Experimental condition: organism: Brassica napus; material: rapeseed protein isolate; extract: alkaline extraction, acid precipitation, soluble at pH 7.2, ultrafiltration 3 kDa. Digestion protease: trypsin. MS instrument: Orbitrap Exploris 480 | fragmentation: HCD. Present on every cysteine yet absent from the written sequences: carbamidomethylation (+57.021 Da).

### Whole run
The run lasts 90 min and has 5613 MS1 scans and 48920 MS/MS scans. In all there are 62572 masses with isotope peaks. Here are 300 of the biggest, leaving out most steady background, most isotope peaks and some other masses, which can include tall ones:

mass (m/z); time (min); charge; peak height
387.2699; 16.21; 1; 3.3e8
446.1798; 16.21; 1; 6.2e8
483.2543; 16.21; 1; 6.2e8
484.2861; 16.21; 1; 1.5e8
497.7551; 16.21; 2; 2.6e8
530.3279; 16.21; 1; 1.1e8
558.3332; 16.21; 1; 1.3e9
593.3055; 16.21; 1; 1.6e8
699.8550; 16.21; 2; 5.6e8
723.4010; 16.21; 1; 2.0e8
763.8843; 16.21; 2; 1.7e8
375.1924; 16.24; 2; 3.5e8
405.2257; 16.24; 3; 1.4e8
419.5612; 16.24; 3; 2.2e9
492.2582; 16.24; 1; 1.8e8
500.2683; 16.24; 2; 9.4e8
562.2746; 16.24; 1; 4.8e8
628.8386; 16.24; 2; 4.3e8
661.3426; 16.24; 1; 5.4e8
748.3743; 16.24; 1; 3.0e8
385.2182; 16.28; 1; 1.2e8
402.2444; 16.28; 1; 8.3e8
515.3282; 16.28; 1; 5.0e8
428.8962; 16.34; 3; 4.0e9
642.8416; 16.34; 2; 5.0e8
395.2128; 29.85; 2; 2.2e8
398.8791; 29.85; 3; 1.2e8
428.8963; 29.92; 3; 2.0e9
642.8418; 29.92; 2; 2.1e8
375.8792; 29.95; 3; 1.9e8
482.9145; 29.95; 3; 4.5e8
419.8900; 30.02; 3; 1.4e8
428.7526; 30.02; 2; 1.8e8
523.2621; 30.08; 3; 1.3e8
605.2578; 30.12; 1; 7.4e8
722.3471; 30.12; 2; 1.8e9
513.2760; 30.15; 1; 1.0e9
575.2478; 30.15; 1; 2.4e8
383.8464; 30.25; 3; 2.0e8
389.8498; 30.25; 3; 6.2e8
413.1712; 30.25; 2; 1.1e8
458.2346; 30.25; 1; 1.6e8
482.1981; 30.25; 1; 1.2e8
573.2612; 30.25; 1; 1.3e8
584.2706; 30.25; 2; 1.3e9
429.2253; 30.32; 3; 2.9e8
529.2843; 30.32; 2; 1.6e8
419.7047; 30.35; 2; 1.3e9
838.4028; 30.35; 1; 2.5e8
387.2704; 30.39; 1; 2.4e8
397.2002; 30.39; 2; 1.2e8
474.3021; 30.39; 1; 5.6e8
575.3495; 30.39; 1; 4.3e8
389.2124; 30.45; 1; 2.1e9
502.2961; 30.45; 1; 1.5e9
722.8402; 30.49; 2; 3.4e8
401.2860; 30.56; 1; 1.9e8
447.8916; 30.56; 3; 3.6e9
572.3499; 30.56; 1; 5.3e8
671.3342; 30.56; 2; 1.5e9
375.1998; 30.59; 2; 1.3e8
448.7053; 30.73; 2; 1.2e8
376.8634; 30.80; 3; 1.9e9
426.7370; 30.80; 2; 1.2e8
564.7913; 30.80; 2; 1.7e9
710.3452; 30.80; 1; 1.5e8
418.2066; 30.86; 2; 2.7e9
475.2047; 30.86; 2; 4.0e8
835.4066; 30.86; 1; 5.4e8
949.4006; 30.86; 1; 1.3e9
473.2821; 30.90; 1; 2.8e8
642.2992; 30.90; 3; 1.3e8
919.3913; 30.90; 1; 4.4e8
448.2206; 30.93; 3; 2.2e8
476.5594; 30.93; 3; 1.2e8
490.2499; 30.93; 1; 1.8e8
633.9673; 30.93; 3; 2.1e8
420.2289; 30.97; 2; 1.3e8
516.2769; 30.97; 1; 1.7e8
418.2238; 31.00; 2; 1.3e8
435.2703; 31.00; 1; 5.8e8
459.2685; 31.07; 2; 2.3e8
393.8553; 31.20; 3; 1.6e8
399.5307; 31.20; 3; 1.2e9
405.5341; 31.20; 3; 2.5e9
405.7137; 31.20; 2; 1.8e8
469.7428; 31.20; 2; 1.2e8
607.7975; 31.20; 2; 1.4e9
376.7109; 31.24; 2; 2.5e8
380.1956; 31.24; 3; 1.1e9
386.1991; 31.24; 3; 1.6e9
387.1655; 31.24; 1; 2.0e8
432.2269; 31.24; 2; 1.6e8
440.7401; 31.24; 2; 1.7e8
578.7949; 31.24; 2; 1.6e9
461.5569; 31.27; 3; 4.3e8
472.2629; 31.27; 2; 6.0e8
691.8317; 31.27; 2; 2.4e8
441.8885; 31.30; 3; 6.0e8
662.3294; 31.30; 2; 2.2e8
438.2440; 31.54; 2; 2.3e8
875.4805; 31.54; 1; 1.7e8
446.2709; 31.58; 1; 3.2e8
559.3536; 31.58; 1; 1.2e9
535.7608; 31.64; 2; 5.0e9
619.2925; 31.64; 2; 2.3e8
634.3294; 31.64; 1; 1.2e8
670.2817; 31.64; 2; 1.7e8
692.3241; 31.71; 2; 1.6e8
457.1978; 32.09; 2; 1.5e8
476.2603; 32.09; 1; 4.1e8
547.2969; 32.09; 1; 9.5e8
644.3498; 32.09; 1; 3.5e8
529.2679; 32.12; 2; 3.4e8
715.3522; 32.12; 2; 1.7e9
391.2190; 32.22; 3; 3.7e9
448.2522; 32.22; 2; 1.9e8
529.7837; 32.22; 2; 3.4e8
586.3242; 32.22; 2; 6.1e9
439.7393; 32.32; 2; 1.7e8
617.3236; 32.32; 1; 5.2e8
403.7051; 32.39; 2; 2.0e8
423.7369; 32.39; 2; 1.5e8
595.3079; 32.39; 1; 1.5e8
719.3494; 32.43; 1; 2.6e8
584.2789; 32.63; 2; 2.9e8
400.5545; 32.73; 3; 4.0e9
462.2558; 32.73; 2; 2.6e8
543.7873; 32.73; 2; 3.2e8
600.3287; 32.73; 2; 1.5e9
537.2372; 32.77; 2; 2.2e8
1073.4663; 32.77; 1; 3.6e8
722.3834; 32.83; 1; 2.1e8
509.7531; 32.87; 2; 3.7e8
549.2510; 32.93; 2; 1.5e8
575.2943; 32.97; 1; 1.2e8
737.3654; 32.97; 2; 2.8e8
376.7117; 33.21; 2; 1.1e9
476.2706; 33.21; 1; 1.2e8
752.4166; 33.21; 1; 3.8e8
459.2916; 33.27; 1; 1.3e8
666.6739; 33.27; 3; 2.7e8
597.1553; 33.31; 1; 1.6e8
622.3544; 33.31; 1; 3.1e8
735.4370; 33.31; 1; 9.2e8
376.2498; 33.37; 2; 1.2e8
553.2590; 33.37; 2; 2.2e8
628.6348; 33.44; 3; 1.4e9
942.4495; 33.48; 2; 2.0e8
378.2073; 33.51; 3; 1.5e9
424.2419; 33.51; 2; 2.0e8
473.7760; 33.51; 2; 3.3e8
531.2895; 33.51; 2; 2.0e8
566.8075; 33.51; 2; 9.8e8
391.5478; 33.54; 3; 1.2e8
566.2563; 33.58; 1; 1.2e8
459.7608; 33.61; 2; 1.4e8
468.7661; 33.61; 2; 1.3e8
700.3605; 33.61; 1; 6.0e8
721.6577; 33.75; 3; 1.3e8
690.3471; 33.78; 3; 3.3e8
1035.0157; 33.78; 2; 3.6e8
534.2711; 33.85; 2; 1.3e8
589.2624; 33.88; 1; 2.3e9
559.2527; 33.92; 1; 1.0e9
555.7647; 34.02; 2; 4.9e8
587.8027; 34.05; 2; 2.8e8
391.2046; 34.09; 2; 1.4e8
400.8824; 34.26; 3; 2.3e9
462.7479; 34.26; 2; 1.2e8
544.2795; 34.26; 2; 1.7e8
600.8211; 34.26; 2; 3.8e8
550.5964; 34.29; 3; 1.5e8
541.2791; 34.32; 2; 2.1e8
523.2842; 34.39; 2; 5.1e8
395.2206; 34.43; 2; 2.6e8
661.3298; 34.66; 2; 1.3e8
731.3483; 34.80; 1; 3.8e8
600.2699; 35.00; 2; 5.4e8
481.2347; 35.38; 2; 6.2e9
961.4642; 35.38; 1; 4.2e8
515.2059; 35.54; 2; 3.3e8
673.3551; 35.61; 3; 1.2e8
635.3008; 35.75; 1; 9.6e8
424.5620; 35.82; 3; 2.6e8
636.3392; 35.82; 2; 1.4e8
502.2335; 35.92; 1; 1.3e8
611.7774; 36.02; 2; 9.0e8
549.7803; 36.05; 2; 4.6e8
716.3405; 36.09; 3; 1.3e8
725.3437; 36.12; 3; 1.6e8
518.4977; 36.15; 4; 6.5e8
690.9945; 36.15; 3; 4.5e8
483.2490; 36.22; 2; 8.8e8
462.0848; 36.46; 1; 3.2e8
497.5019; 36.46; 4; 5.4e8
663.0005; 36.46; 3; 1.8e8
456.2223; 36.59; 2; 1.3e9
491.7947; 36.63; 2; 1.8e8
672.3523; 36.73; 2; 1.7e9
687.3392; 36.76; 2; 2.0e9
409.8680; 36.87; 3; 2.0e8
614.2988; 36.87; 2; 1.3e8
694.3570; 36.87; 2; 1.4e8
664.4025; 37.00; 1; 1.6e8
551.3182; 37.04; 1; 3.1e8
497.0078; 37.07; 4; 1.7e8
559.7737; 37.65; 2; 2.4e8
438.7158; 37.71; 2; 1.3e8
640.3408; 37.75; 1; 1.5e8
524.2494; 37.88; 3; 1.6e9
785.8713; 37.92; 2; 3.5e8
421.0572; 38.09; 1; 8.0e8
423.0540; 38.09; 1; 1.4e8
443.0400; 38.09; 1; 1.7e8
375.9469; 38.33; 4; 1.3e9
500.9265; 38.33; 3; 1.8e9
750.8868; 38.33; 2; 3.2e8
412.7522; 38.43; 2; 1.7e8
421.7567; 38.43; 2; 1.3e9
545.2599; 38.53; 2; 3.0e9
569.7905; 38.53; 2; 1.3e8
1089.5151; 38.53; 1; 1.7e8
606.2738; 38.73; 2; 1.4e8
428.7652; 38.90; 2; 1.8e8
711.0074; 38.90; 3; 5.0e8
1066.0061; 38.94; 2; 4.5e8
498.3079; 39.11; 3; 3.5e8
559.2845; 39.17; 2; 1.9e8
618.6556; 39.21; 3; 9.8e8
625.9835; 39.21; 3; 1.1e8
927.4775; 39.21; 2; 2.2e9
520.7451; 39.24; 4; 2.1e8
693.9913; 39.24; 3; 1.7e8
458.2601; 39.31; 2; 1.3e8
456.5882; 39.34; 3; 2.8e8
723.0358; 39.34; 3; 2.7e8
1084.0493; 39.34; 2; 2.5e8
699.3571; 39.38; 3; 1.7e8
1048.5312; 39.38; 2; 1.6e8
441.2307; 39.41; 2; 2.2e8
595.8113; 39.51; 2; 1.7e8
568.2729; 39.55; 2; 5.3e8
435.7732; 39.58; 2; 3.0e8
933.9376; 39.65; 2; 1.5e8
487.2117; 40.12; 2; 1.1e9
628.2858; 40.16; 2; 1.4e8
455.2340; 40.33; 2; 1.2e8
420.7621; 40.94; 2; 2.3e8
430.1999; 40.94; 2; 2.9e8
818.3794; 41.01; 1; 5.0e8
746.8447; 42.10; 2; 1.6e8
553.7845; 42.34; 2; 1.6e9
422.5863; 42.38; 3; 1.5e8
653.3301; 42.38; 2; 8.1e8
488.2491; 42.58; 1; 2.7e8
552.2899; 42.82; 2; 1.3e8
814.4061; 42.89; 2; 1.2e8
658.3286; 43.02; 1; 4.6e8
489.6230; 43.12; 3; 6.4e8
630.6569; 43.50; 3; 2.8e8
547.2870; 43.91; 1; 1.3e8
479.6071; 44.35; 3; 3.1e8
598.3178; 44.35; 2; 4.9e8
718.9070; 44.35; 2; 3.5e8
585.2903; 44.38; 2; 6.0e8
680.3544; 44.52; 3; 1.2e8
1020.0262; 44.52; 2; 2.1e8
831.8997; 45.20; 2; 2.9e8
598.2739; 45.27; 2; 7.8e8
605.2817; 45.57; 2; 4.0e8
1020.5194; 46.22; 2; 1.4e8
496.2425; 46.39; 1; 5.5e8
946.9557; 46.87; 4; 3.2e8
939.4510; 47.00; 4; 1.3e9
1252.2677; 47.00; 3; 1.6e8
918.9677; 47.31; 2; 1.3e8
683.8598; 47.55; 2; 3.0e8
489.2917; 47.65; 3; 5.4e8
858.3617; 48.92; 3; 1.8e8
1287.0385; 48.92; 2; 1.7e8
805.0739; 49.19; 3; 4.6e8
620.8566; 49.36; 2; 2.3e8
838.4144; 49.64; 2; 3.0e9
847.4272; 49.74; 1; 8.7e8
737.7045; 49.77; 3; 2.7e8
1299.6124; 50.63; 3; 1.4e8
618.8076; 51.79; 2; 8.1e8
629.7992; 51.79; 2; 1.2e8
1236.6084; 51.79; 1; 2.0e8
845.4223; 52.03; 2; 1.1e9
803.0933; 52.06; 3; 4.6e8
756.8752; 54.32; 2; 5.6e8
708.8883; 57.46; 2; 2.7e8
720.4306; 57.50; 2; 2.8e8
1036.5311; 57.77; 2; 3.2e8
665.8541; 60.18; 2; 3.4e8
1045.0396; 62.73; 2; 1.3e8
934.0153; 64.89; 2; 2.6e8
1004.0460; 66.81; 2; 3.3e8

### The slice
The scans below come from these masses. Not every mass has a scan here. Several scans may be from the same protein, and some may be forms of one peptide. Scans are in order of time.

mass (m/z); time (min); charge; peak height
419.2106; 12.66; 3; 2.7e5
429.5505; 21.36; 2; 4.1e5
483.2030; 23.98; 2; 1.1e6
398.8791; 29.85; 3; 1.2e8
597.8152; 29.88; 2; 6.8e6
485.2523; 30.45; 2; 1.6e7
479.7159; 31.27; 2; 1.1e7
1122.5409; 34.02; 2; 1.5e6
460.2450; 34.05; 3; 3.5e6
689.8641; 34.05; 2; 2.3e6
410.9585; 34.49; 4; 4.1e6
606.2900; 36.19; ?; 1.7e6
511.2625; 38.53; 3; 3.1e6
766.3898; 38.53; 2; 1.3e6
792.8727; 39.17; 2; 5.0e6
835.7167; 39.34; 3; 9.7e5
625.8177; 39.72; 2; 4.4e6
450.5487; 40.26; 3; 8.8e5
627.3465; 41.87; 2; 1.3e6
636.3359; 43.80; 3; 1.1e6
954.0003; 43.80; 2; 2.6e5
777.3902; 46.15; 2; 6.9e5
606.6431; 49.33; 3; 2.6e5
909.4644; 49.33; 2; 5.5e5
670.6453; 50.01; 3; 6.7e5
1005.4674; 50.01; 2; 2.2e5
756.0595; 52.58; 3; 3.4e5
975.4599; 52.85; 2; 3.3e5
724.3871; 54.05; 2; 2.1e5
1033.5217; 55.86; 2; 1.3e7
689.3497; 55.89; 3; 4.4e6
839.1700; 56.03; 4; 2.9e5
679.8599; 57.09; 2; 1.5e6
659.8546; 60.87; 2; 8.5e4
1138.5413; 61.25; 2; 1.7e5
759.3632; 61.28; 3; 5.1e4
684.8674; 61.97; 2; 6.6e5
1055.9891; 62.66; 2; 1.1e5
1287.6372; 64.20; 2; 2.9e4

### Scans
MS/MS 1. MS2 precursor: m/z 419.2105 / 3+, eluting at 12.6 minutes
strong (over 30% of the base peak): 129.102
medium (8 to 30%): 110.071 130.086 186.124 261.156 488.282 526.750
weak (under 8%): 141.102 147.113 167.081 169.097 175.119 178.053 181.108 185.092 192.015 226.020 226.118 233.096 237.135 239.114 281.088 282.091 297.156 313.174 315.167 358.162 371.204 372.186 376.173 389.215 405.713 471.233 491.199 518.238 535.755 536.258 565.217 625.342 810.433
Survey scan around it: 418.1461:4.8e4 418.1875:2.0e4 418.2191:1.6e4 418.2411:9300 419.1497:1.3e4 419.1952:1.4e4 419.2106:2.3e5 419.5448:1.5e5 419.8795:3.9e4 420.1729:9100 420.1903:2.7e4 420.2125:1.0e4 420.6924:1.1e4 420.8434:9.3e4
Interpretation: GKEMGQHVQNK
ID confidence: confident
From: Oleosin (DARMORV10_C06P19050.1, A0A816Q7W7)
Assignments:
imm(H) 110.071
y1-H2O 129.102
y1-NH3 130.086
y1 147.113
b2-NH3 169.097
b2 186.124
y2 261.156
b3-H2O 297.156
y5++ 313.174
b3 315.167
y3-H2O 371.204
y3-NH3 372.186
y3 389.215
y7++ 405.713
y8++ 471.233
y4 488.282
y9-H2O++ 526.750
y9++ 535.755
y9++ isotope 536.258
y5 625.342

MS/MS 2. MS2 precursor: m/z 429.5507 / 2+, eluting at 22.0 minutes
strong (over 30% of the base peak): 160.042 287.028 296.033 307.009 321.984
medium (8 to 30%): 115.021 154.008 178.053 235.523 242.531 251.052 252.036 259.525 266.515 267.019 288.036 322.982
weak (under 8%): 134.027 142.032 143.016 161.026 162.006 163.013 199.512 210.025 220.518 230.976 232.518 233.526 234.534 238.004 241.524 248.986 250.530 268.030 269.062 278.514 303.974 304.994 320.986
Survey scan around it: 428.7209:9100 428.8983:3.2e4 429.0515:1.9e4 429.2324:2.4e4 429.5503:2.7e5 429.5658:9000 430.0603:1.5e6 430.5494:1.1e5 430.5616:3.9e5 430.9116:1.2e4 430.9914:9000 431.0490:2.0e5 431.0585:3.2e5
Interpretation: no reliable match

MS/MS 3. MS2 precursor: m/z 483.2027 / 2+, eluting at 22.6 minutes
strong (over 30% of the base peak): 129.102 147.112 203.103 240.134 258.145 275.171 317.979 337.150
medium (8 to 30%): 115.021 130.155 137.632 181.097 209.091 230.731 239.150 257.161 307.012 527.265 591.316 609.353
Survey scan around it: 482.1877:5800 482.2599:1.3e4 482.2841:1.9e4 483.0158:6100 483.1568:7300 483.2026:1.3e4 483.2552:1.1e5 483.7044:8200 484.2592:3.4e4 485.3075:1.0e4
Interpretation: no reliable match

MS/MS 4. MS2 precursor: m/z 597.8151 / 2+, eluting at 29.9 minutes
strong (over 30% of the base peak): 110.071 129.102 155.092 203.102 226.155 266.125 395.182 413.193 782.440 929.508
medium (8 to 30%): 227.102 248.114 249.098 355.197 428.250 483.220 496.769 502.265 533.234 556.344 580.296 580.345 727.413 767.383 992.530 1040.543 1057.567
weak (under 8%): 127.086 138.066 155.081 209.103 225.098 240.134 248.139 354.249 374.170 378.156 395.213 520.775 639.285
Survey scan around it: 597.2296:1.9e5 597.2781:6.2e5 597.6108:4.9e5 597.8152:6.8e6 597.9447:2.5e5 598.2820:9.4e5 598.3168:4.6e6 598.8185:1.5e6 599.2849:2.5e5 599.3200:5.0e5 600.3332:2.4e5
Interpretation: HQFPEKPKPS
ID confidence: confident
From: hypothetical protein (BnaA01g24560D, A0A078H9R3)
Assignments:
imm(H) 110.071
y2 203.102
int KP 226.155
int PE 227.102
b2-H2O 248.114
b2-NH3 249.098
b2 266.125
int KPK 354.249
int PEK 355.197
int FPE 374.170
b3-H2O 395.182
b3 413.193
y4 428.250
b8++ 496.769
int FPEK 502.265
y9-NH3++ 520.775
y5 556.344
int PEKPK 580.345
b5 639.285
b6 767.383
y7 782.440
y8 929.508
b8 992.530
y9-NH3 1040.543
y9 1057.567

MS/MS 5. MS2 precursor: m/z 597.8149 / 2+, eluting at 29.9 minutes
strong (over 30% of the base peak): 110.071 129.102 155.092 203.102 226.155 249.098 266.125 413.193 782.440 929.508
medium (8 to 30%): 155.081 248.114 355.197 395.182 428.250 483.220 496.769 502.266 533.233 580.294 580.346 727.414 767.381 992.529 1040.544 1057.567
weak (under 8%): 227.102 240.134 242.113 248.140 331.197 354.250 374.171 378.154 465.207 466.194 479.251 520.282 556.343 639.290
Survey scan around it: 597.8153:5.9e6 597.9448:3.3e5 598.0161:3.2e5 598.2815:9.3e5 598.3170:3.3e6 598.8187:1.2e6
The same precursor as scan 4 and at about the same time. Shared peaks include that scan's b8, b8++, y2, y4, y5, y7, y8 and y9.
Interpretation: HQFPEKPKPS
ID confidence: confident
From: hypothetical protein (BnaA01g24560D, A0A078H9R3)
Assignments:
imm(H) 110.071
y2 203.102
int KP 226.155
int PE 227.102
b2-H2O 248.114
b2-NH3 249.098
b2 266.125
y3 331.197
int KPK 354.250
int PEK 355.197
int FPE 374.171
b3-H2O 395.182
b3 413.193
y4 428.250
b8++ 496.769
int FPEK 502.266
y9-H2O++ 520.282
y5 556.343
int PEKPK 580.346
b5 639.290
b6 767.381
y7 782.440
y8 929.508
b8 992.529
y9-NH3 1040.544
y9 1057.567

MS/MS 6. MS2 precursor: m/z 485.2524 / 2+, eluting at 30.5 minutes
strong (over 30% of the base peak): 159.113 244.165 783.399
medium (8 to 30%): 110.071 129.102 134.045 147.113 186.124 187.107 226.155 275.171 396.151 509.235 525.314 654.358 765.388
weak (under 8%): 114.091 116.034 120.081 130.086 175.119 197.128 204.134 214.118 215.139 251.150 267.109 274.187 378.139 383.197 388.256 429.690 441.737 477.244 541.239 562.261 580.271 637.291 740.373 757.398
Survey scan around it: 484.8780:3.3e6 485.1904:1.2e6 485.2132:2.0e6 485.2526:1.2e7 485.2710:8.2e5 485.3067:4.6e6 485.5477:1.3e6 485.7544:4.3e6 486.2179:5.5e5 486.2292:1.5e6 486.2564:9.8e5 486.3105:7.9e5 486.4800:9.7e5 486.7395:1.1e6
Interpretation: SVEEHLAGK
ID confidence: confident
From: Translation elongation factor EF1B beta/delta subunit guanine nucleotide exchange domain-containing protein (HID58_038890, A0ABQ8BQL7)
Assignments:
imm(H) 110.071
y1-H2O 129.102
y1-NH3 130.086
y1 147.113
a2 159.113
y2-H2O 186.124
b2 187.107
y2 204.134
int HL 251.150
int EH 267.109
y3 275.171
int EEH-H2O 378.139
y7-H2O++ 383.197
y4 388.256
int EEH 396.151
y8++ 441.737
int EEHL 509.235
y5 525.314
y6 654.358
y7-H2O 765.388
y7 783.399

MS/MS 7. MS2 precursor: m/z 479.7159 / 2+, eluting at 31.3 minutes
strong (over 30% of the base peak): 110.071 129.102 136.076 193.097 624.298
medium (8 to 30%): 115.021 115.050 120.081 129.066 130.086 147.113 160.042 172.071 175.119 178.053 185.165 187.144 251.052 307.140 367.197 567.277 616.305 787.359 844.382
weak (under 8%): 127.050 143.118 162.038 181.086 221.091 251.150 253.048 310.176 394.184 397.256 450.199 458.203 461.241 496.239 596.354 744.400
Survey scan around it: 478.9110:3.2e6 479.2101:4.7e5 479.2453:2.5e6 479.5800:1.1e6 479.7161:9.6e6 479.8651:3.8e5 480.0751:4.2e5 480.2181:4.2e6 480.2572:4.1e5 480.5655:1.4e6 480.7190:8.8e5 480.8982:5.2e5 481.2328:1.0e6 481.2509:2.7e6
Interpretation: GGGYGAEGYK
ID confidence: confident
From: Oleosin (DARMORV10_C06P19050.1, A0A816Q7W7)
Assignments:
b2 115.050
int GA 129.066
y1-H2O 129.102
y1-NH3 130.086
imm(Y) 136.076
y1 147.113
b3 172.071
int GY-CO 193.097
int GY 221.091
y2 310.176
y3 367.197
y7++ 394.184
y4 496.239
y5 567.277
y6 624.298
y7 787.359
y8 844.382

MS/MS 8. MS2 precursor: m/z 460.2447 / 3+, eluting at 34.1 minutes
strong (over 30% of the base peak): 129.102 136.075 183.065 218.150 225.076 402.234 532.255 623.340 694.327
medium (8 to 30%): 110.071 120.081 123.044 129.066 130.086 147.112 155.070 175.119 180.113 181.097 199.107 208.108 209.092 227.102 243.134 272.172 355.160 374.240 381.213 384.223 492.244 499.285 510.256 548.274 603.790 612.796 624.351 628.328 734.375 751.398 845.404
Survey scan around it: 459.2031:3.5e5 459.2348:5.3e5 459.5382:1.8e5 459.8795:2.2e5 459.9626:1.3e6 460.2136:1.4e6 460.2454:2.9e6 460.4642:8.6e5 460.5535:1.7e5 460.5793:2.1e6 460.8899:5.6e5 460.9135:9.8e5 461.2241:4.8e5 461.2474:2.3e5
Interpretation: KSSVPEQLEYAK
ID confidence: confident
From: Oleosin (DARMORV10_C06P19050.1, A0A816Q7W7)
Assignments:
y1-H2O 129.102
y1-NH3 130.086
imm(Y) 136.075
y1 147.112
b2-NH3 199.107
y2 218.150
int PEQ 355.160
a4 374.240
y3 381.213
b4-H2O 384.223
b4 402.234
y4-H2O 492.244
b5 499.285
y4 510.256
y5 623.340
b6 628.328
y6-NH3 734.375
y6 751.398

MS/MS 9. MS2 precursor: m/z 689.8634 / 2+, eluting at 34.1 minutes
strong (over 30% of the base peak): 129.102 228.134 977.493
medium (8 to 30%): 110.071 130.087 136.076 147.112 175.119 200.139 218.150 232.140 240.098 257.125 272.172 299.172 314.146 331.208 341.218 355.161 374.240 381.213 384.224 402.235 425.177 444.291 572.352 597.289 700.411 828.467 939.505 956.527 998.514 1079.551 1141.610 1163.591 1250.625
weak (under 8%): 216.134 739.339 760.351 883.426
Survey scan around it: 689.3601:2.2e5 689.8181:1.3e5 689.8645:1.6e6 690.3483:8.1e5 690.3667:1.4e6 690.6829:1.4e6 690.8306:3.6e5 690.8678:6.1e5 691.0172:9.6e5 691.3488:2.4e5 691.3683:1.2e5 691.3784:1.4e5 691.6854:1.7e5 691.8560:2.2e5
Same neutral mass as scan 8, in a different charge state and at about the same time. Recurring here: that scan's b4, y1, y2 and y3.
Interpretation: KSSVPEQLEYAK
ID confidence: confident
From: Oleosin (DARMORV10_C06P19050.1, A0A816Q7W7)
Assignments:
y1-H2O 129.102
y1-NH3 130.087
imm(Y) 136.076
y1 147.112
y2-H2O 200.139
b2 216.134
y2 218.150
int PEQ 355.161
a4 374.240
y3 381.213
b4-H2O 384.224
b4 402.235
int PEQLE 597.289
int PEQLEY 760.351
y8 977.493
b9 998.514
y10 1163.591
y11 1250.625
Looks chimeric with: VQQQGQMQGQQQQQIVGR/3 at m/z 690.35, with y1 175.119, b2 228.134, y2 232.140, y3 331.208, y4 444.291, y5 572.352, y6 700.411, y7 828.467, y8 956.527, y10 1141.610

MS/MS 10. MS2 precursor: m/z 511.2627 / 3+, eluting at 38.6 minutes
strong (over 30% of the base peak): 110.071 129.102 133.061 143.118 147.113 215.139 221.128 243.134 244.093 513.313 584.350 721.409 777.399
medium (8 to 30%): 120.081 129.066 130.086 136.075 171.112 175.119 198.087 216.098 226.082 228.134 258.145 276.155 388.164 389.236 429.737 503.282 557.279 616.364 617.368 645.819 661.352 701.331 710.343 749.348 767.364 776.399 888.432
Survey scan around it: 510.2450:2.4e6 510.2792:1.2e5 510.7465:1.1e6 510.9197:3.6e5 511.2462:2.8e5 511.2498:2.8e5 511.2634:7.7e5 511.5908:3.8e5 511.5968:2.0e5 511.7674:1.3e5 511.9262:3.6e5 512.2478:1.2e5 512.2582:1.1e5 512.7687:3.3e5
Interpretation: AVTFSDLHTEQGVK
ID confidence: fairly confident
From: Translation elongation factor EF1B beta/delta subunit guanine nucleotide exchange domain-containing protein (HID58_038890, A0ABQ8BQL7)
Assignments:
imm(H) 110.071
imm(F) 120.081
y1-H2O 129.102
y1-NH3 130.086
a2 143.118
y1 147.113
b2 171.112
y10++ 557.279
y6 661.352

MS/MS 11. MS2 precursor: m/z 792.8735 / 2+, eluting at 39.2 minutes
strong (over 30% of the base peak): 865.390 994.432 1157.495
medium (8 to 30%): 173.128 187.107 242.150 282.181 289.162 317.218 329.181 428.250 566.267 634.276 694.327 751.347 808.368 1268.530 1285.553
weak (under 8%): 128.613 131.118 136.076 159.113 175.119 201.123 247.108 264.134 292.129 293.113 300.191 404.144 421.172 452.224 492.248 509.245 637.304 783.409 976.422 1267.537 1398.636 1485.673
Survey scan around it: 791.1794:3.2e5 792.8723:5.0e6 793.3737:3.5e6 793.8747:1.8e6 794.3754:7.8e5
Interpretation: VSIQYEGGGGAGGYGGR
ID confidence: confident
From: Oleosin (DARMORV10_C06P19050.1, A0A816Q7W7)
Assignments:
imm(Y) 136.076
a2 159.113
int SI-CO 173.128
y1 175.119
b2 187.107
int SI 201.123
int IQ 242.150
int QY-CO 264.134
b3-H2O 282.181
y3 289.162
int QY 292.129
int YE 293.113
b3 300.191
int SIQ 329.181
int QYE 421.172
b4 428.250
y4 452.224
int SIQY 492.248
y5 509.245
y6 566.267
y14-H2O++ 634.276
y7 637.304
y8 694.327
y9 751.347
y10 808.368
y11 865.390
y12-H2O 976.422
y12 994.432
y13 1157.495
y14-H2O 1267.537
y14-NH3 1268.530
y14 1285.553
y15 1398.636
y16 1485.673

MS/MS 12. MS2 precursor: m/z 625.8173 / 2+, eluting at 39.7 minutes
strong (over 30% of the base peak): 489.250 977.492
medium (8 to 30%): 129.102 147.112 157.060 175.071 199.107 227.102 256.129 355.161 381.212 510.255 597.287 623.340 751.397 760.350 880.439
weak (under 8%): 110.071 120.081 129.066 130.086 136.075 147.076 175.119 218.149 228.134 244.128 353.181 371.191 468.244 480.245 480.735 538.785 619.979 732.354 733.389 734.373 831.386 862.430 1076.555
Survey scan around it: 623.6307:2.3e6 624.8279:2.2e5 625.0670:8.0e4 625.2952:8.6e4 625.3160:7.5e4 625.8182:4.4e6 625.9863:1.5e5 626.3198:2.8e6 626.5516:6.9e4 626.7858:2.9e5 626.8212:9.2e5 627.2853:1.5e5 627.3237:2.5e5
Compared with scan 9, this peptide measures about 128.09 Da lighter. Shared peaks include that scan's y1, y2, y3 and y8.
Interpretation: SSVPEQLEYAK
ID confidence: confident
From: Oleosin (DARMORV10_C06P19050.1, A0A816Q7W7)
Assignments:
y1-H2O 129.102
y1-NH3 130.086
imm(Y) 136.075
a2 147.076
y1 147.112
b2-H2O 157.060
b2 175.071
int PE-CO 199.107
y2 218.149
int PE 227.102
b3-H2O 256.129
b4-H2O 353.181
int PEQ 355.161
b4 371.191
y3 381.212
int PEQL 468.244
y8-H2O++ 480.245
y8-NH3++ 480.735
y8++ 489.250
y4 510.255
y9++ 538.785
int PEQLE 597.287
y5 623.340
y6-H2O 733.389
y6-NH3 734.373
y6 751.397
int PEQLEY 760.350
y7-H2O 862.430
y7 880.439
y8 977.492
y9 1076.555

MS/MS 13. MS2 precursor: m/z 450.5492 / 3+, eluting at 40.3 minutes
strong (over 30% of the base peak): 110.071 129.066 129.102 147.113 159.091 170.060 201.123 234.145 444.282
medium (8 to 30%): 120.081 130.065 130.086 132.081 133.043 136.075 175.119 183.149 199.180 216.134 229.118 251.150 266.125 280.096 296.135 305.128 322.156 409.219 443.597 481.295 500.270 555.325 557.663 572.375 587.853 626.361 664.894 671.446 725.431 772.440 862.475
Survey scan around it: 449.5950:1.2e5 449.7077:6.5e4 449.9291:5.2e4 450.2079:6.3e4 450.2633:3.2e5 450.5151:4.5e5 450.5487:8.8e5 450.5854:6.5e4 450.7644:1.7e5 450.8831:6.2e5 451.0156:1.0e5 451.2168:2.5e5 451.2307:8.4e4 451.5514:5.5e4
Interpretation: WYDCVASHLAK
ID confidence: fairly confident
From: a variant or close relative of Translation elongation factor EF1B beta/delta subunit guanine nucleotide exchange domain-containing protein (HID58_038890, A0ABQ8BQL7)
Assignments:
imm(H) 110.071
y1-H2O 129.102
y1-NH3 130.086
imm(C(cam)) 133.043
imm(Y) 136.075
y1 147.113
imm(W) 159.091
y2-NH3 201.123
int ASH 296.135
a2 322.156
int ASHL 409.219
y5 555.325
y6 626.361
y7 725.431

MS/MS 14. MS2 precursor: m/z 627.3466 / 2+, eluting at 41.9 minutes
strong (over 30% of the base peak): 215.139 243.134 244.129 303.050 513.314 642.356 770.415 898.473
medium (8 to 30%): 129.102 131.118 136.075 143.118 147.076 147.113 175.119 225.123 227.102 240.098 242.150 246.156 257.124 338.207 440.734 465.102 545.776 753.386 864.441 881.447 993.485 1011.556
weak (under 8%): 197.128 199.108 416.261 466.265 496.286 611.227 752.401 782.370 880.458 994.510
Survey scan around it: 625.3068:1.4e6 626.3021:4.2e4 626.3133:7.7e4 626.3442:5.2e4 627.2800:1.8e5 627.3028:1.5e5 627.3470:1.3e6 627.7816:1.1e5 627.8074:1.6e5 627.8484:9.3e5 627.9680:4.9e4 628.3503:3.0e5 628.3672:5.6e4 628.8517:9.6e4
Interpretation: ELLQQEPGIAR
ID confidence: confident
From: Prefoldin subunit 1 (HID58_009480, A0ABQ8DUG0)
Assignments:
y1 175.119
int EP-CO 199.108
a2 215.139
b2-H2O 225.123
int EP 227.102
int LQ 242.150
b2 243.134
y2 246.156
int QQ 257.124
b3-H2O 338.207
y4 416.261
y8-H2O++ 440.734
b4-H2O 466.265
y5-NH3 496.286
y5 513.314
y6 642.356
y7-H2O 752.401
y7-NH3 753.386
y7 770.415
y8-H2O 880.458
y8-NH3 881.447
y8 898.473
y9 1011.556

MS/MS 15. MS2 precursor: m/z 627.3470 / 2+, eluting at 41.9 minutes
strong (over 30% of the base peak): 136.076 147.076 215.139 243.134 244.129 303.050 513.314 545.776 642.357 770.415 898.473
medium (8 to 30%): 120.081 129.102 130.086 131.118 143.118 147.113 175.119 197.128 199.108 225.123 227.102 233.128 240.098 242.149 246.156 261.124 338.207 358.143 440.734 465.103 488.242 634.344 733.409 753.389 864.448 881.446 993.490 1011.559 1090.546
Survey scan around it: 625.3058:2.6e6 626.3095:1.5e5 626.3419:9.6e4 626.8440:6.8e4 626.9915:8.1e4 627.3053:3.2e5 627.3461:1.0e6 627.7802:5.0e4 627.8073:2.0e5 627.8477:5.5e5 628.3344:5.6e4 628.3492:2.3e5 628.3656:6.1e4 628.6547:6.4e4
The same precursor as scan 14 and at about the same time. Shared peaks include scan 14's b2, y1, y2, y5, y6, y7, y8 and y9.
Interpretation: ELLQQEPGIAR
ID confidence: confident
From: Prefoldin subunit 1 (HID58_009480, A0ABQ8DUG0)
Assignments:
y1 175.119
int EP-CO 199.108
a2 215.139
b2-H2O 225.123
int EP 227.102
int LQ 242.149
b2 243.134
y2 246.156
b3-H2O 338.207
y8-H2O++ 440.734
y5 513.314
y6 642.357
y7-NH3 753.389
y7 770.415
y8-NH3 881.446
y8 898.473
y9 1011.559

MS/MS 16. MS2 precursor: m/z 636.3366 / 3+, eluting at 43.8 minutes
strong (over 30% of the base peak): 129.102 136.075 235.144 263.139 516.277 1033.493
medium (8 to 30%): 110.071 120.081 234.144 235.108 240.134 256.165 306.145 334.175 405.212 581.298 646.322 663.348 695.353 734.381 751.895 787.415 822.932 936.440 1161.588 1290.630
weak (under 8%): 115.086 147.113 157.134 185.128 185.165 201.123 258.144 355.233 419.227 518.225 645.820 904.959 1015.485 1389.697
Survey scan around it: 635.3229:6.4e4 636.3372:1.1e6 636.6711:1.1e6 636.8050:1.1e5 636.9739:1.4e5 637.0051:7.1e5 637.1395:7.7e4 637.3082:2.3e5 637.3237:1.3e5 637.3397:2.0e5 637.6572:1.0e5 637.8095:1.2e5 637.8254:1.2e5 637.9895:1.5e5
Interpretation: VYAAIVEKPSDAFPNASK
ID confidence: confident
From: Translation elongation factor EF1B beta/delta subunit guanine nucleotide exchange domain-containing protein (HID58_038890, A0ABQ8BQL7)
Assignments:
imm(F) 120.081
y1-H2O 129.102
imm(Y) 136.075
y1 147.113
int AI-CO 157.134
int AI 185.128
y2 234.144
int YA 235.108
a2 235.144
int EK-H2O 240.134
int AAI 256.165
int EK 258.144
b2 263.139
int YAA 306.145
b3 334.175
int AAIV 355.233
b4 405.212
y4 419.227
y5 516.277
int PSDAF 518.225
y11++ 581.298
y12++ 645.820
y6-NH3 646.322
y6 663.348
y13++ 695.353
y7 734.381
y14++ 751.895
y15++ 787.415
y16++ 822.932
y9 936.440
y10-H2O 1015.485
y10 1033.493
y11 1161.588
y12 1290.630
y13 1389.697

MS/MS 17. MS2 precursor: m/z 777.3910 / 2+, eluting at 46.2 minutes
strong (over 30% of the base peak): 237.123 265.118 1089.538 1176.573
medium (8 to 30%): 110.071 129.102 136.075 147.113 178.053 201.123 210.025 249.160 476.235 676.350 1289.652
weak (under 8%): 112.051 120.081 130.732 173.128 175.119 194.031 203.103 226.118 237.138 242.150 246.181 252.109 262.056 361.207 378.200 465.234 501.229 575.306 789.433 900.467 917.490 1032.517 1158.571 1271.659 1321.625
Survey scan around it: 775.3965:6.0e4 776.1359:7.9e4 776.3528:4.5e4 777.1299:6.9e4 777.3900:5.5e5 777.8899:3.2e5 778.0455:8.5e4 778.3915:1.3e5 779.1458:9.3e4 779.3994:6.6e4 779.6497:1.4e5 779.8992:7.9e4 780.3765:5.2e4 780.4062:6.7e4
Interpretation: TYISGDQLTVDDVK
ID confidence: confident
From: a variant or close relative of Translation elongation factor EF1B beta/delta subunit guanine nucleotide exchange domain-containing protein (HID58_038890, A0ABQ8BQL7)
Assignments:
y1-H2O 129.102
imm(Y) 136.075
y1 147.113
int IS-CO 173.128
int IS 201.123
a2 237.123
int QL 242.150
y2 246.181
b2 265.118
y3 361.207
b3 378.200
b4 465.234
y4 476.235
y5 575.306
y6 676.350
y7 789.433
y8-NH3 900.467
y8 917.490
y9 1032.517
y10 1089.538
y11-H2O 1158.571
y11 1176.573
y12 1289.652

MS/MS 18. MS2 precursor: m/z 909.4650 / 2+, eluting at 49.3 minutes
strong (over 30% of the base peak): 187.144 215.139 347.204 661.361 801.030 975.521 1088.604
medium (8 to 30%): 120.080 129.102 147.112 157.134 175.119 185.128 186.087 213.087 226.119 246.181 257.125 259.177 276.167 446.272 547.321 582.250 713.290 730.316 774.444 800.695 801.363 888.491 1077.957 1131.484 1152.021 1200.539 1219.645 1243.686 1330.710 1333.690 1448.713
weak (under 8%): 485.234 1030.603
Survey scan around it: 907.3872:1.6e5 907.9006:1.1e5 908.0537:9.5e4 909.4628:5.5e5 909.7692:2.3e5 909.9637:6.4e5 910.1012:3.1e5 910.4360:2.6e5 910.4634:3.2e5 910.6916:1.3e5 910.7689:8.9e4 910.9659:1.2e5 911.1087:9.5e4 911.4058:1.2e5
Interpretation: LAGQDNMLSNINTVATR
ID confidence: confident
From: hypothetical protein (BnaA01g24560D, A0A078H9R3)
Assignments:
a2 157.134
y1 175.119
b2 185.128
int GQ 186.087
int AGQ 257.125
y2 276.167
y3 347.204
y4 446.272
b5 485.234
y5 547.321
b6-NH3 582.250
y6 661.361
b7-NH3 713.290
b7 730.316
y7 774.444
y8 888.491
y9 975.521
y10 1088.604
y11 1219.645
y12 1333.690
y13 1448.713

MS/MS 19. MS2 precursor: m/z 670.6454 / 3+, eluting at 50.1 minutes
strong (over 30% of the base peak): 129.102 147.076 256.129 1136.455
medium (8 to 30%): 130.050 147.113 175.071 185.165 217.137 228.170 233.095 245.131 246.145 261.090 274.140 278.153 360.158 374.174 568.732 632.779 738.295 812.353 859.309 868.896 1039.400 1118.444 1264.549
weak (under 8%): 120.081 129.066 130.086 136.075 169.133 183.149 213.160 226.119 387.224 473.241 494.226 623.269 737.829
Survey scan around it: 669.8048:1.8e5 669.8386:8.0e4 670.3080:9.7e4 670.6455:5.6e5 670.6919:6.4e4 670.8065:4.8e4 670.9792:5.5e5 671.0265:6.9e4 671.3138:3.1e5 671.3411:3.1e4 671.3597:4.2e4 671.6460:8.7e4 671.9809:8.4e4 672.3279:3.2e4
Interpretation: SSVLMEVKPWDDETDMK
ID confidence: confident
From: Translation elongation factor EF1B beta/delta subunit guanine nucleotide exchange domain-containing protein (HID58_038890, A0ABQ8BQL7)
Assignments:
y1-H2O 129.102
y1-NH3 130.086
a2 147.076
y1 147.113
b2 175.071
int VL-CO 185.165
int VL 213.160
int LM-CO 217.137
int VK 228.170
int ME-CO 233.095
int LM 245.131
a3 246.145
b3-H2O 256.129
int ME 261.090
b3 274.140
y2 278.153
int MEV 360.158
int LME 374.174
b4 387.224
int VLME 473.241
y4 494.226
y9++ 568.732
y5 623.269
y10++ 632.779
y12-H2O++ 737.829
y6 738.295
y13++ 812.353
y14++ 868.896
y8 1039.400
y9-H2O 1118.444
y9 1136.455
y10 1264.549

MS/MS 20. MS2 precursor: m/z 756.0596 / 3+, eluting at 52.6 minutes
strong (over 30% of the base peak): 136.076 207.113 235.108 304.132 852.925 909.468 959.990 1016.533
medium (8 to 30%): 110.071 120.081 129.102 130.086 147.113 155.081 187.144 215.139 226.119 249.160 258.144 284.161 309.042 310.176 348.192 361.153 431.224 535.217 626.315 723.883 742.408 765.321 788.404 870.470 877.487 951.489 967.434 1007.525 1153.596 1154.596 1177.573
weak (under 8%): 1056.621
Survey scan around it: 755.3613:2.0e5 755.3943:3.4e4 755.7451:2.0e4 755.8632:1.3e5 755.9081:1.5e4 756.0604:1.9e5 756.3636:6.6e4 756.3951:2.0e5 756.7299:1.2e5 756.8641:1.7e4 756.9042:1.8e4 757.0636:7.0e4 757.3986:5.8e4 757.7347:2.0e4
Interpretation: AYLTLEELRPLPEDTNTYK
ID confidence: confident
From: Prefoldin subunit 1 (HID58_009480, A0ABQ8DUG0)
Assignments:
y1-H2O 129.102
y1-NH3 130.086
imm(Y) 136.076
y1 147.113
int LT-CO 187.144
a2 207.113
int LT 215.139
b2 235.108
y2 310.176
b3 348.192
b4-H2O 431.224
y5 626.315
y12++ 723.883
y13++ 788.404
y14++ 852.925
y15++ 909.468
y16++ 959.990
y8 967.434
y17-H2O++ 1007.525
y17++ 1016.533
y10 1177.573

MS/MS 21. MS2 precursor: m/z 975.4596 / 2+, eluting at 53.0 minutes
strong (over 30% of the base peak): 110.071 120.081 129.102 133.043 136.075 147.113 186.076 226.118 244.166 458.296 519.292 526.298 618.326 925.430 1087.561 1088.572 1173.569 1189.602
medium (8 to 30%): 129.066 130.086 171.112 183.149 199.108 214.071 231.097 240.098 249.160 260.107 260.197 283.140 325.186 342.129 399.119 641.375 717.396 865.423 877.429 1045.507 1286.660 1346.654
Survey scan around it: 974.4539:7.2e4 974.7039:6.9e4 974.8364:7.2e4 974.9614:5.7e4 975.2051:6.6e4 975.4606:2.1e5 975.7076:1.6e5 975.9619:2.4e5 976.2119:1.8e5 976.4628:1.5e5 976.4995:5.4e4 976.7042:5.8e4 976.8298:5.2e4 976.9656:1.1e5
Interpretation: TPNGYMLQQFEN[+0.9840]PANPK
ID confidence: tentative
Alternative assignments: TPNGYMLQQ[+0.9840]FENPANPK - doubtful
The site of the modification is ambiguous.
From: Cysteine synthase (HID58_080259, A0ABQ7Y4F1), if the peptide is right
Assignments (top candidate):
imm(F) 120.081
y1-H2O 129.102
y1-NH3 130.086
imm(Y) 136.075
y1 147.113
a2 171.112
b2 199.108
y2 244.166
int PAN 283.140
int EN[+0.9840]P 342.129
y5 526.298
y9 1045.507
y10 1173.569

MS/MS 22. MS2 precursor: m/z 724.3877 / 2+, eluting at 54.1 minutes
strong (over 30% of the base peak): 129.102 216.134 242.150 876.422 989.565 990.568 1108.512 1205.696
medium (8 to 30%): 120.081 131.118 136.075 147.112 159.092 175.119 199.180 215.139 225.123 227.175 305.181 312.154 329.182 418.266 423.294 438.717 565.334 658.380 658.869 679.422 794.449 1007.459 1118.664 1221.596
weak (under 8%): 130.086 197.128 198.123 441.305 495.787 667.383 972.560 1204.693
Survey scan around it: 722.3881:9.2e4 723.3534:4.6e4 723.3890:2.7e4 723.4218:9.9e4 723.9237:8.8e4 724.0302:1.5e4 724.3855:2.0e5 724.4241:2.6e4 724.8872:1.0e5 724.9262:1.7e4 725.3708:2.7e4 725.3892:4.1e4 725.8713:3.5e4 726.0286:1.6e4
Interpretation: LIITMPASMSVER
ID confidence: fairly confident
From: Cysteine synthase (HID58_080259, A0ABQ7Y4F1)
Assignments:
y1 175.119
a2 199.180
b2 227.175
b4-H2O 423.294
y8++ 438.717
b4 441.305
y8 876.422
y9 1007.459
y10 1108.512
y11 1221.596

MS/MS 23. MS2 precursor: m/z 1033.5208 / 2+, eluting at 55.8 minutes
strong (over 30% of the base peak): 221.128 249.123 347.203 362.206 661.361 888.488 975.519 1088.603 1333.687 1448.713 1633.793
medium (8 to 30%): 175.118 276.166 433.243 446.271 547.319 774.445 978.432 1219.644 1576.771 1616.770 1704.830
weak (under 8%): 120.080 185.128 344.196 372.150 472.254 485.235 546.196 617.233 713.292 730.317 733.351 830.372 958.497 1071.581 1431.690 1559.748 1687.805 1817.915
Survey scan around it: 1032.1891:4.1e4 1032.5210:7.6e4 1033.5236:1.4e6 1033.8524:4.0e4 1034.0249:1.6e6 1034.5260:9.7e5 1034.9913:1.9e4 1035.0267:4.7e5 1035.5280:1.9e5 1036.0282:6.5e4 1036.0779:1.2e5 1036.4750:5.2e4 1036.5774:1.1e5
Relative to scan 18, the neutral mass is about 248.11 Da heavier. Shared peaks include scan 18's y6, y7, y8, y9, y10, y11, y12 and y13. Moved by the same mass: scan 18's b2 to 433.243 (b4 here), b5 to 733.351 (b7 here), b7 to 978.432 (b9 here).
Interpretation: TFLAGQDNMLSNINTVATR
ID confidence: confident
From: hypothetical protein (BnaA01g24560D, A0A078H9R3)
Assignments:
imm(F) 120.080
y1 175.118
int LA 185.128
a2 221.128
b2 249.123
y2 276.166
b3-H2O 344.196
y3 347.203
b3 362.206
int AGQD 372.150
b4 433.243
y4 446.271
b5-H2O 472.254
y5 547.319
y6 661.361
b7 733.351
y7 774.445
b8-NH3 830.372
y8 888.488
y9-NH3 958.497
y9 975.519
b9 978.432
y10-NH3 1071.581
y10 1088.603
y11 1219.644
y12 1333.687
y13-NH3 1431.690
y13 1448.713
y14-NH3 1559.748
y14 1576.771
y15-NH3 1616.770
y15 1633.793
y16-NH3 1687.805
y16 1704.830
y17 1817.915

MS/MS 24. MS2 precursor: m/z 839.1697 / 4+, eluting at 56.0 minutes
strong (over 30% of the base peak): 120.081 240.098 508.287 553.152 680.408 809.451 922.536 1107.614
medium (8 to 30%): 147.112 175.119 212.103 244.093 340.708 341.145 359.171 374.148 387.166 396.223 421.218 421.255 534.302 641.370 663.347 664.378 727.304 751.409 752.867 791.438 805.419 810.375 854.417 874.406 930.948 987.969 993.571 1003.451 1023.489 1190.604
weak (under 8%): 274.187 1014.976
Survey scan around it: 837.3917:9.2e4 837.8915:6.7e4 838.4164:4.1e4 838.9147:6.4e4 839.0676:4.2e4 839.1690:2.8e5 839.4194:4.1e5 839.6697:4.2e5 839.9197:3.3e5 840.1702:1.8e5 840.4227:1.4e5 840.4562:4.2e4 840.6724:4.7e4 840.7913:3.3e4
Interpretation: unknown

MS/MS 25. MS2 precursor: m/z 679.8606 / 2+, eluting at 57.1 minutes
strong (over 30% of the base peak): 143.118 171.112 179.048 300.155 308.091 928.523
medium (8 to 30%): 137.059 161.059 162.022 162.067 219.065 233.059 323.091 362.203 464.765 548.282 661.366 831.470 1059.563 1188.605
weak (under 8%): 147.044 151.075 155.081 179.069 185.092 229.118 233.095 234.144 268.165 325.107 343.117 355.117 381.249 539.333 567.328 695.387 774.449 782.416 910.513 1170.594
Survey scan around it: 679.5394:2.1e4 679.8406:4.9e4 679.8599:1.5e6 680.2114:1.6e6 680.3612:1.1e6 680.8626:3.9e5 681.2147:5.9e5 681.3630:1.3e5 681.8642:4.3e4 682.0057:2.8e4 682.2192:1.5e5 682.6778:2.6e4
Interpretation: AVEMPGLLWGASK
ID confidence: confident
From: Translation elongation factor EF1B beta/delta subunit guanine nucleotide exchange domain-containing protein (HID58_038890, A0ABQ8BQL7)
Assignments:
a2 143.118
int PG 155.081
b2 171.112
int VE 229.118
y2 234.144
int PGL 268.165
b3 300.155
y4 362.203
int PGLL 381.249
y9++ 464.765
y5 548.282
int PGLLW 567.328
y6 661.366
y7 774.449
y8 831.470
y9-H2O 910.513
y9 928.523
y10 1059.563
y11-H2O 1170.594
y11 1188.605

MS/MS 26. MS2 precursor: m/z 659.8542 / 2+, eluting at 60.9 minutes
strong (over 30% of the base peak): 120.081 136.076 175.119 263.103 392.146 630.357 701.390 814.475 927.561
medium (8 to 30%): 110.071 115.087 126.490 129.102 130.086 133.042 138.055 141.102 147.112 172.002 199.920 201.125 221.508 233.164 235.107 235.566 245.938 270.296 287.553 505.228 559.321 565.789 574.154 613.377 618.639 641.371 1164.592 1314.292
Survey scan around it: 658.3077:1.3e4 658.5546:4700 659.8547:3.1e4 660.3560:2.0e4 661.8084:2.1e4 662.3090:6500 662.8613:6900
Interpretation: FDELLAAIEAAR
ID confidence: confident
From: hypothetical protein (DARMORV10_C02P08310.1, A0A816K2W2)
Assignments:
imm(F) 120.081
y1 175.119
a2 235.107
b2 263.103
b3 392.146
b4 505.228
y5 559.321
y6 630.357
y7 701.390
y8 814.475
y9 927.561

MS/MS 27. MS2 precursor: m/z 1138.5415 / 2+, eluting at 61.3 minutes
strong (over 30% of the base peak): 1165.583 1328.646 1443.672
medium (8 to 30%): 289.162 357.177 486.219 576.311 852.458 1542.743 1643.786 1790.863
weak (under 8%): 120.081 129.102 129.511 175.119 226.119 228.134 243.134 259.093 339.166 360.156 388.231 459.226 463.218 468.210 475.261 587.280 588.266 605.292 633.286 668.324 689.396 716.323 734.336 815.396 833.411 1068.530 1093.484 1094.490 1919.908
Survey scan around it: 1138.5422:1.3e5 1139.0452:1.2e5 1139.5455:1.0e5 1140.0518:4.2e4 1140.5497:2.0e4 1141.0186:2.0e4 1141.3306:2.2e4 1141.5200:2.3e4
Interpretation: GGLQ[+0.9840]EFTVDYPSEYITSVGGR
ID confidence: confident
From: Jacalin-type lectin domain-containing protein (HID58_028437, A0ABQ8CA96)
Assignments:
imm(F) 120.081
y1 175.119
b3 228.134
int LQ[+0.9840] 243.134
int Q[+0.9840]E 259.093
y3 289.162
b4-H2O 339.166
b4 357.177
y4 388.231
int FTVD 463.218
b5-H2O 468.210
y5 475.261
b5 486.219
y6 576.311
a6 605.292
b6 633.286
y7 689.396
b7-H2O 716.323
b7 734.336
b8-H2O 815.396
b8 833.411
y8 852.458
y10 1068.530
b10-H2O 1093.484
b10-H2O isotope 1094.490
y11 1165.583
y12 1328.646
y13 1443.672
y14 1542.743
y15 1643.786
y16 1790.863
y17 1919.908

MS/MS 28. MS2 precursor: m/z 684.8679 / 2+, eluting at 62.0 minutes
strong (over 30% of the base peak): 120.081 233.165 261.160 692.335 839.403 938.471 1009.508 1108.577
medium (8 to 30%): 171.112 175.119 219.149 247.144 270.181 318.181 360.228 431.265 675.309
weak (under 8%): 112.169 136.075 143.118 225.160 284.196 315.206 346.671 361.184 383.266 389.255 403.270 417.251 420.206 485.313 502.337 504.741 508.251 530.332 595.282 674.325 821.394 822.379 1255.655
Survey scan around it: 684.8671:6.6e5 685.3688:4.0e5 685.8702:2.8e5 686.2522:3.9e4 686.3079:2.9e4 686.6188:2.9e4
Interpretation: LFVAVFPSFGER
ID confidence: confident
From: Cysteine synthase (HID58_080259, A0ABQ7Y4F1)
Assignments:
imm(F) 120.081
int VA-CO 143.118
int VA 171.112
y1 175.119
int FV-CO 219.149
a2 233.165
int FV 247.144
b2 261.160
int VAV 270.181
int FVA 318.181
y6++ 346.671
b3 360.228
y3 361.184
a4 403.270
int FVAV 417.251
y7++ 420.206
b4 431.265
a5 502.337
y4 508.251
b5 530.332
y5 595.282
y6-H2O 674.325
y6-NH3 675.309
y6 692.335
y7-H2O 821.394
y7-NH3 822.379
y7 839.403
y8 938.471
y9 1009.508
y10 1108.577
y11 1255.655

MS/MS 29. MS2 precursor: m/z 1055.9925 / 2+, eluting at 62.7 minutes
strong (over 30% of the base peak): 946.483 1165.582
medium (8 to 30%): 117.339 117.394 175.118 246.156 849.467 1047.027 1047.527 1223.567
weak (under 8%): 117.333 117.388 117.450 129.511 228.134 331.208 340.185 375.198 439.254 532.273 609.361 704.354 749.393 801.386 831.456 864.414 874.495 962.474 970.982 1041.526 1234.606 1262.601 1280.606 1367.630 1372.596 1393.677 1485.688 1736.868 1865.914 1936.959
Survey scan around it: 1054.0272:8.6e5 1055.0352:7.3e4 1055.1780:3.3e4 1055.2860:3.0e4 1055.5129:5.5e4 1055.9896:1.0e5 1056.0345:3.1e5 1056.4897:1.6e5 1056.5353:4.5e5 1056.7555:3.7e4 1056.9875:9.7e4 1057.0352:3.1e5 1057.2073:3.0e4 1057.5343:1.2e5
Interpretation: VGAMGGNMGIPFDDGVFDGVR
ID confidence: fairly confident
From: Jacalin-type lectin domain-containing protein (HID58_028437, A0ABQ8CA96)
Assignments:
y1 175.118
b3 228.134
y3 331.208
y7 749.393
y8 864.414
y11 1223.567
y13 1393.677

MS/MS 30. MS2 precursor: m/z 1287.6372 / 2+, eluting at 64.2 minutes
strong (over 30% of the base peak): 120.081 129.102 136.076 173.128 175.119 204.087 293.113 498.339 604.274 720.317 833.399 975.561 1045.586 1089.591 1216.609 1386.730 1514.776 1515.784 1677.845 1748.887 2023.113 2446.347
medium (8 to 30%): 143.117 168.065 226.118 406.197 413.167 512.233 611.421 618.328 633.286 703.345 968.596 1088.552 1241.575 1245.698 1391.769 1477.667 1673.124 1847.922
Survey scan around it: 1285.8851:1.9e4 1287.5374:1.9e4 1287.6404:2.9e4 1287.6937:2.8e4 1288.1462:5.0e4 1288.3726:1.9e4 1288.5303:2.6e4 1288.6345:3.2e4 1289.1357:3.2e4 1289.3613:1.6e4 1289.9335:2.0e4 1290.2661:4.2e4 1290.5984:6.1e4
Interpretation: unknown

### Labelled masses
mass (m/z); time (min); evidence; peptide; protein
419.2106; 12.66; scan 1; GKEMGQHVQNK; Oleosin (A0A816Q7W7)
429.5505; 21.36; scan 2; not assigned; -
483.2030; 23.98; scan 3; not assigned; -
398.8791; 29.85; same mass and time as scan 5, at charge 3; HQFPEKPKPS; hypothetical protein (A0A078H9R3)
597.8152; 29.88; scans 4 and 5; HQFPEKPKPS; hypothetical protein (A0A078H9R3)
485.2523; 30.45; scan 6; SVEEHLAGK; Translation elongation factor EF1B beta/delta subunit guanine nucleotide exchange domain-containing protein (A0ABQ8BQL7)
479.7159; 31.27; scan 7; GGGYGAEGYK; Oleosin (A0A816Q7W7)
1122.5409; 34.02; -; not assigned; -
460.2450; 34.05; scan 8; KSSVPEQLEYAK; Oleosin (A0A816Q7W7)
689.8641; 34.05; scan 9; KSSVPEQLEYAK; Oleosin (A0A816Q7W7)
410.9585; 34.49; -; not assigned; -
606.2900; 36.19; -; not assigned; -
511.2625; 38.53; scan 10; AVTFSDLHTEQGVK; Translation elongation factor EF1B beta/delta subunit guanine nucleotide exchange domain-containing protein (A0ABQ8BQL7)
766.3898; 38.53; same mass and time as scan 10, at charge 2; AVTFSDLHTEQGVK; Translation elongation factor EF1B beta/delta subunit guanine nucleotide exchange domain-containing protein (A0ABQ8BQL7)
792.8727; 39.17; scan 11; VSIQYEGGGGAGGYGGR; Oleosin (A0A816Q7W7)
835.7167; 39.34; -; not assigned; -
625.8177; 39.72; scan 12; SSVPEQLEYAK; Oleosin (A0A816Q7W7)
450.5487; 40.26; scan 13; WYDCVASHLAK; a variant or close relative of Translation elongation factor EF1B beta/delta subunit guanine nucleotide exchange domain-containing protein (A0ABQ8BQL7)
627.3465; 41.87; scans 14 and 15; ELLQQEPGIAR; Prefoldin subunit 1 (A0ABQ8DUG0)
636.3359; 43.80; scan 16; VYAAIVEKPSDAFPNASK; Translation elongation factor EF1B beta/delta subunit guanine nucleotide exchange domain-containing protein (A0ABQ8BQL7)
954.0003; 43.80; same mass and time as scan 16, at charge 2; VYAAIVEKPSDAFPNASK; Translation elongation factor EF1B beta/delta subunit guanine nucleotide exchange domain-containing protein (A0ABQ8BQL7)
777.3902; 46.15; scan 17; TYISGDQLTVDDVK; a variant or close relative of Translation elongation factor EF1B beta/delta subunit guanine nucleotide exchange domain-containing protein (A0ABQ8BQL7)
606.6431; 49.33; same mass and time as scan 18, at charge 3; LAGQDNMLSNINTVATR; hypothetical protein (A0A078H9R3)
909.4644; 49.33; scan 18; LAGQDNMLSNINTVATR; hypothetical protein (A0A078H9R3)
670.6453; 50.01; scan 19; SSVLMEVKPWDDETDMK; Translation elongation factor EF1B beta/delta subunit guanine nucleotide exchange domain-containing protein (A0ABQ8BQL7)
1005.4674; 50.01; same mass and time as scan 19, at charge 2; SSVLMEVKPWDDETDMK; Translation elongation factor EF1B beta/delta subunit guanine nucleotide exchange domain-containing protein (A0ABQ8BQL7)
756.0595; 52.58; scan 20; AYLTLEELRPLPEDTNTYK; Prefoldin subunit 1 (A0ABQ8DUG0)
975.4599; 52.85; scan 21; TPNGYMLQQFEN[+0.9840]PANPK (only a guess); Cysteine synthase (A0ABQ7Y4F1), if the peptide is right
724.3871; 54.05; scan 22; LIITMPASMSVER; Cysteine synthase (A0ABQ7Y4F1)
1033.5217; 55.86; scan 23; TFLAGQDNMLSNINTVATR; hypothetical protein (A0A078H9R3)
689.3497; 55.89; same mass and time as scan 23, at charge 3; TFLAGQDNMLSNINTVATR; hypothetical protein (A0A078H9R3)
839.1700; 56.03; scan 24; not assigned; -
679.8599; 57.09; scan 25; AVEMPGLLWGASK; Translation elongation factor EF1B beta/delta subunit guanine nucleotide exchange domain-containing protein (A0ABQ8BQL7)
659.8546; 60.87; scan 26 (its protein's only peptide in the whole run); FDELLAAIEAAR; hypothetical protein (A0A816K2W2) (rests on one peptide)
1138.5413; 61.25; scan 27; GGLQ[+0.9840]EFTVDYPSEYITSVGGR; Jacalin-type lectin domain-containing protein (A0ABQ8CA96)
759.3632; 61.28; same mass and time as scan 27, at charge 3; GGLQ[+0.9840]EFTVDYPSEYITSVGGR; Jacalin-type lectin domain-containing protein (A0ABQ8CA96)
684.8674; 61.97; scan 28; LFVAVFPSFGER; Cysteine synthase (A0ABQ7Y4F1)
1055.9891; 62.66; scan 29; VGAMGGNMGIPFDDGVFDGVR; Jacalin-type lectin domain-containing protein (A0ABQ8CA96)
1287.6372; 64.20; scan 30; not assigned; -

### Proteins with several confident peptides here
- Scans 1, 7, 8, 9, 11 and 12: 5 peptides of Oleosin (DARMORV10_C06P19050.1, A0A816Q7W7). These scans cover residues 25-51, 146-157 and 171-181 of its 210 residues.
- Scans 4, 5, 18 and 23: 3 peptides of hypothetical protein (BnaA01g24560D, A0A078H9R3). These scans cover residues 420-438 and 467-476 of its 486 residues.
- Scans 6, 10, 13, 16, 17, 19 and 25: 7 peptides of Translation elongation factor EF1B beta/delta subunit guanine nucleotide exchange domain-containing protein (HID58_038890, A0ABQ8BQL7) or of its close relatives.
- Scans 14, 15 and 20: 2 peptides of Prefoldin subunit 1 (HID58_009480, A0ABQ8DUG0). These scans cover residues 41-59 and 111-121 of its 128 residues.
- Scans 22 and 28: 2 peptides of Cysteine synthase (HID58_080259, A0ABQ7Y4F1). These scans cover residues 93-105 and 290-301 of its 327 residues. Scan 21 may belong here too.
- Scans 27 and 29: 2 peptides of Jacalin-type lectin domain-containing protein (HID58_028437, A0ABQ8CA96). These scans cover residues 1950-1970 and 2005-2025 of its 2856 residues.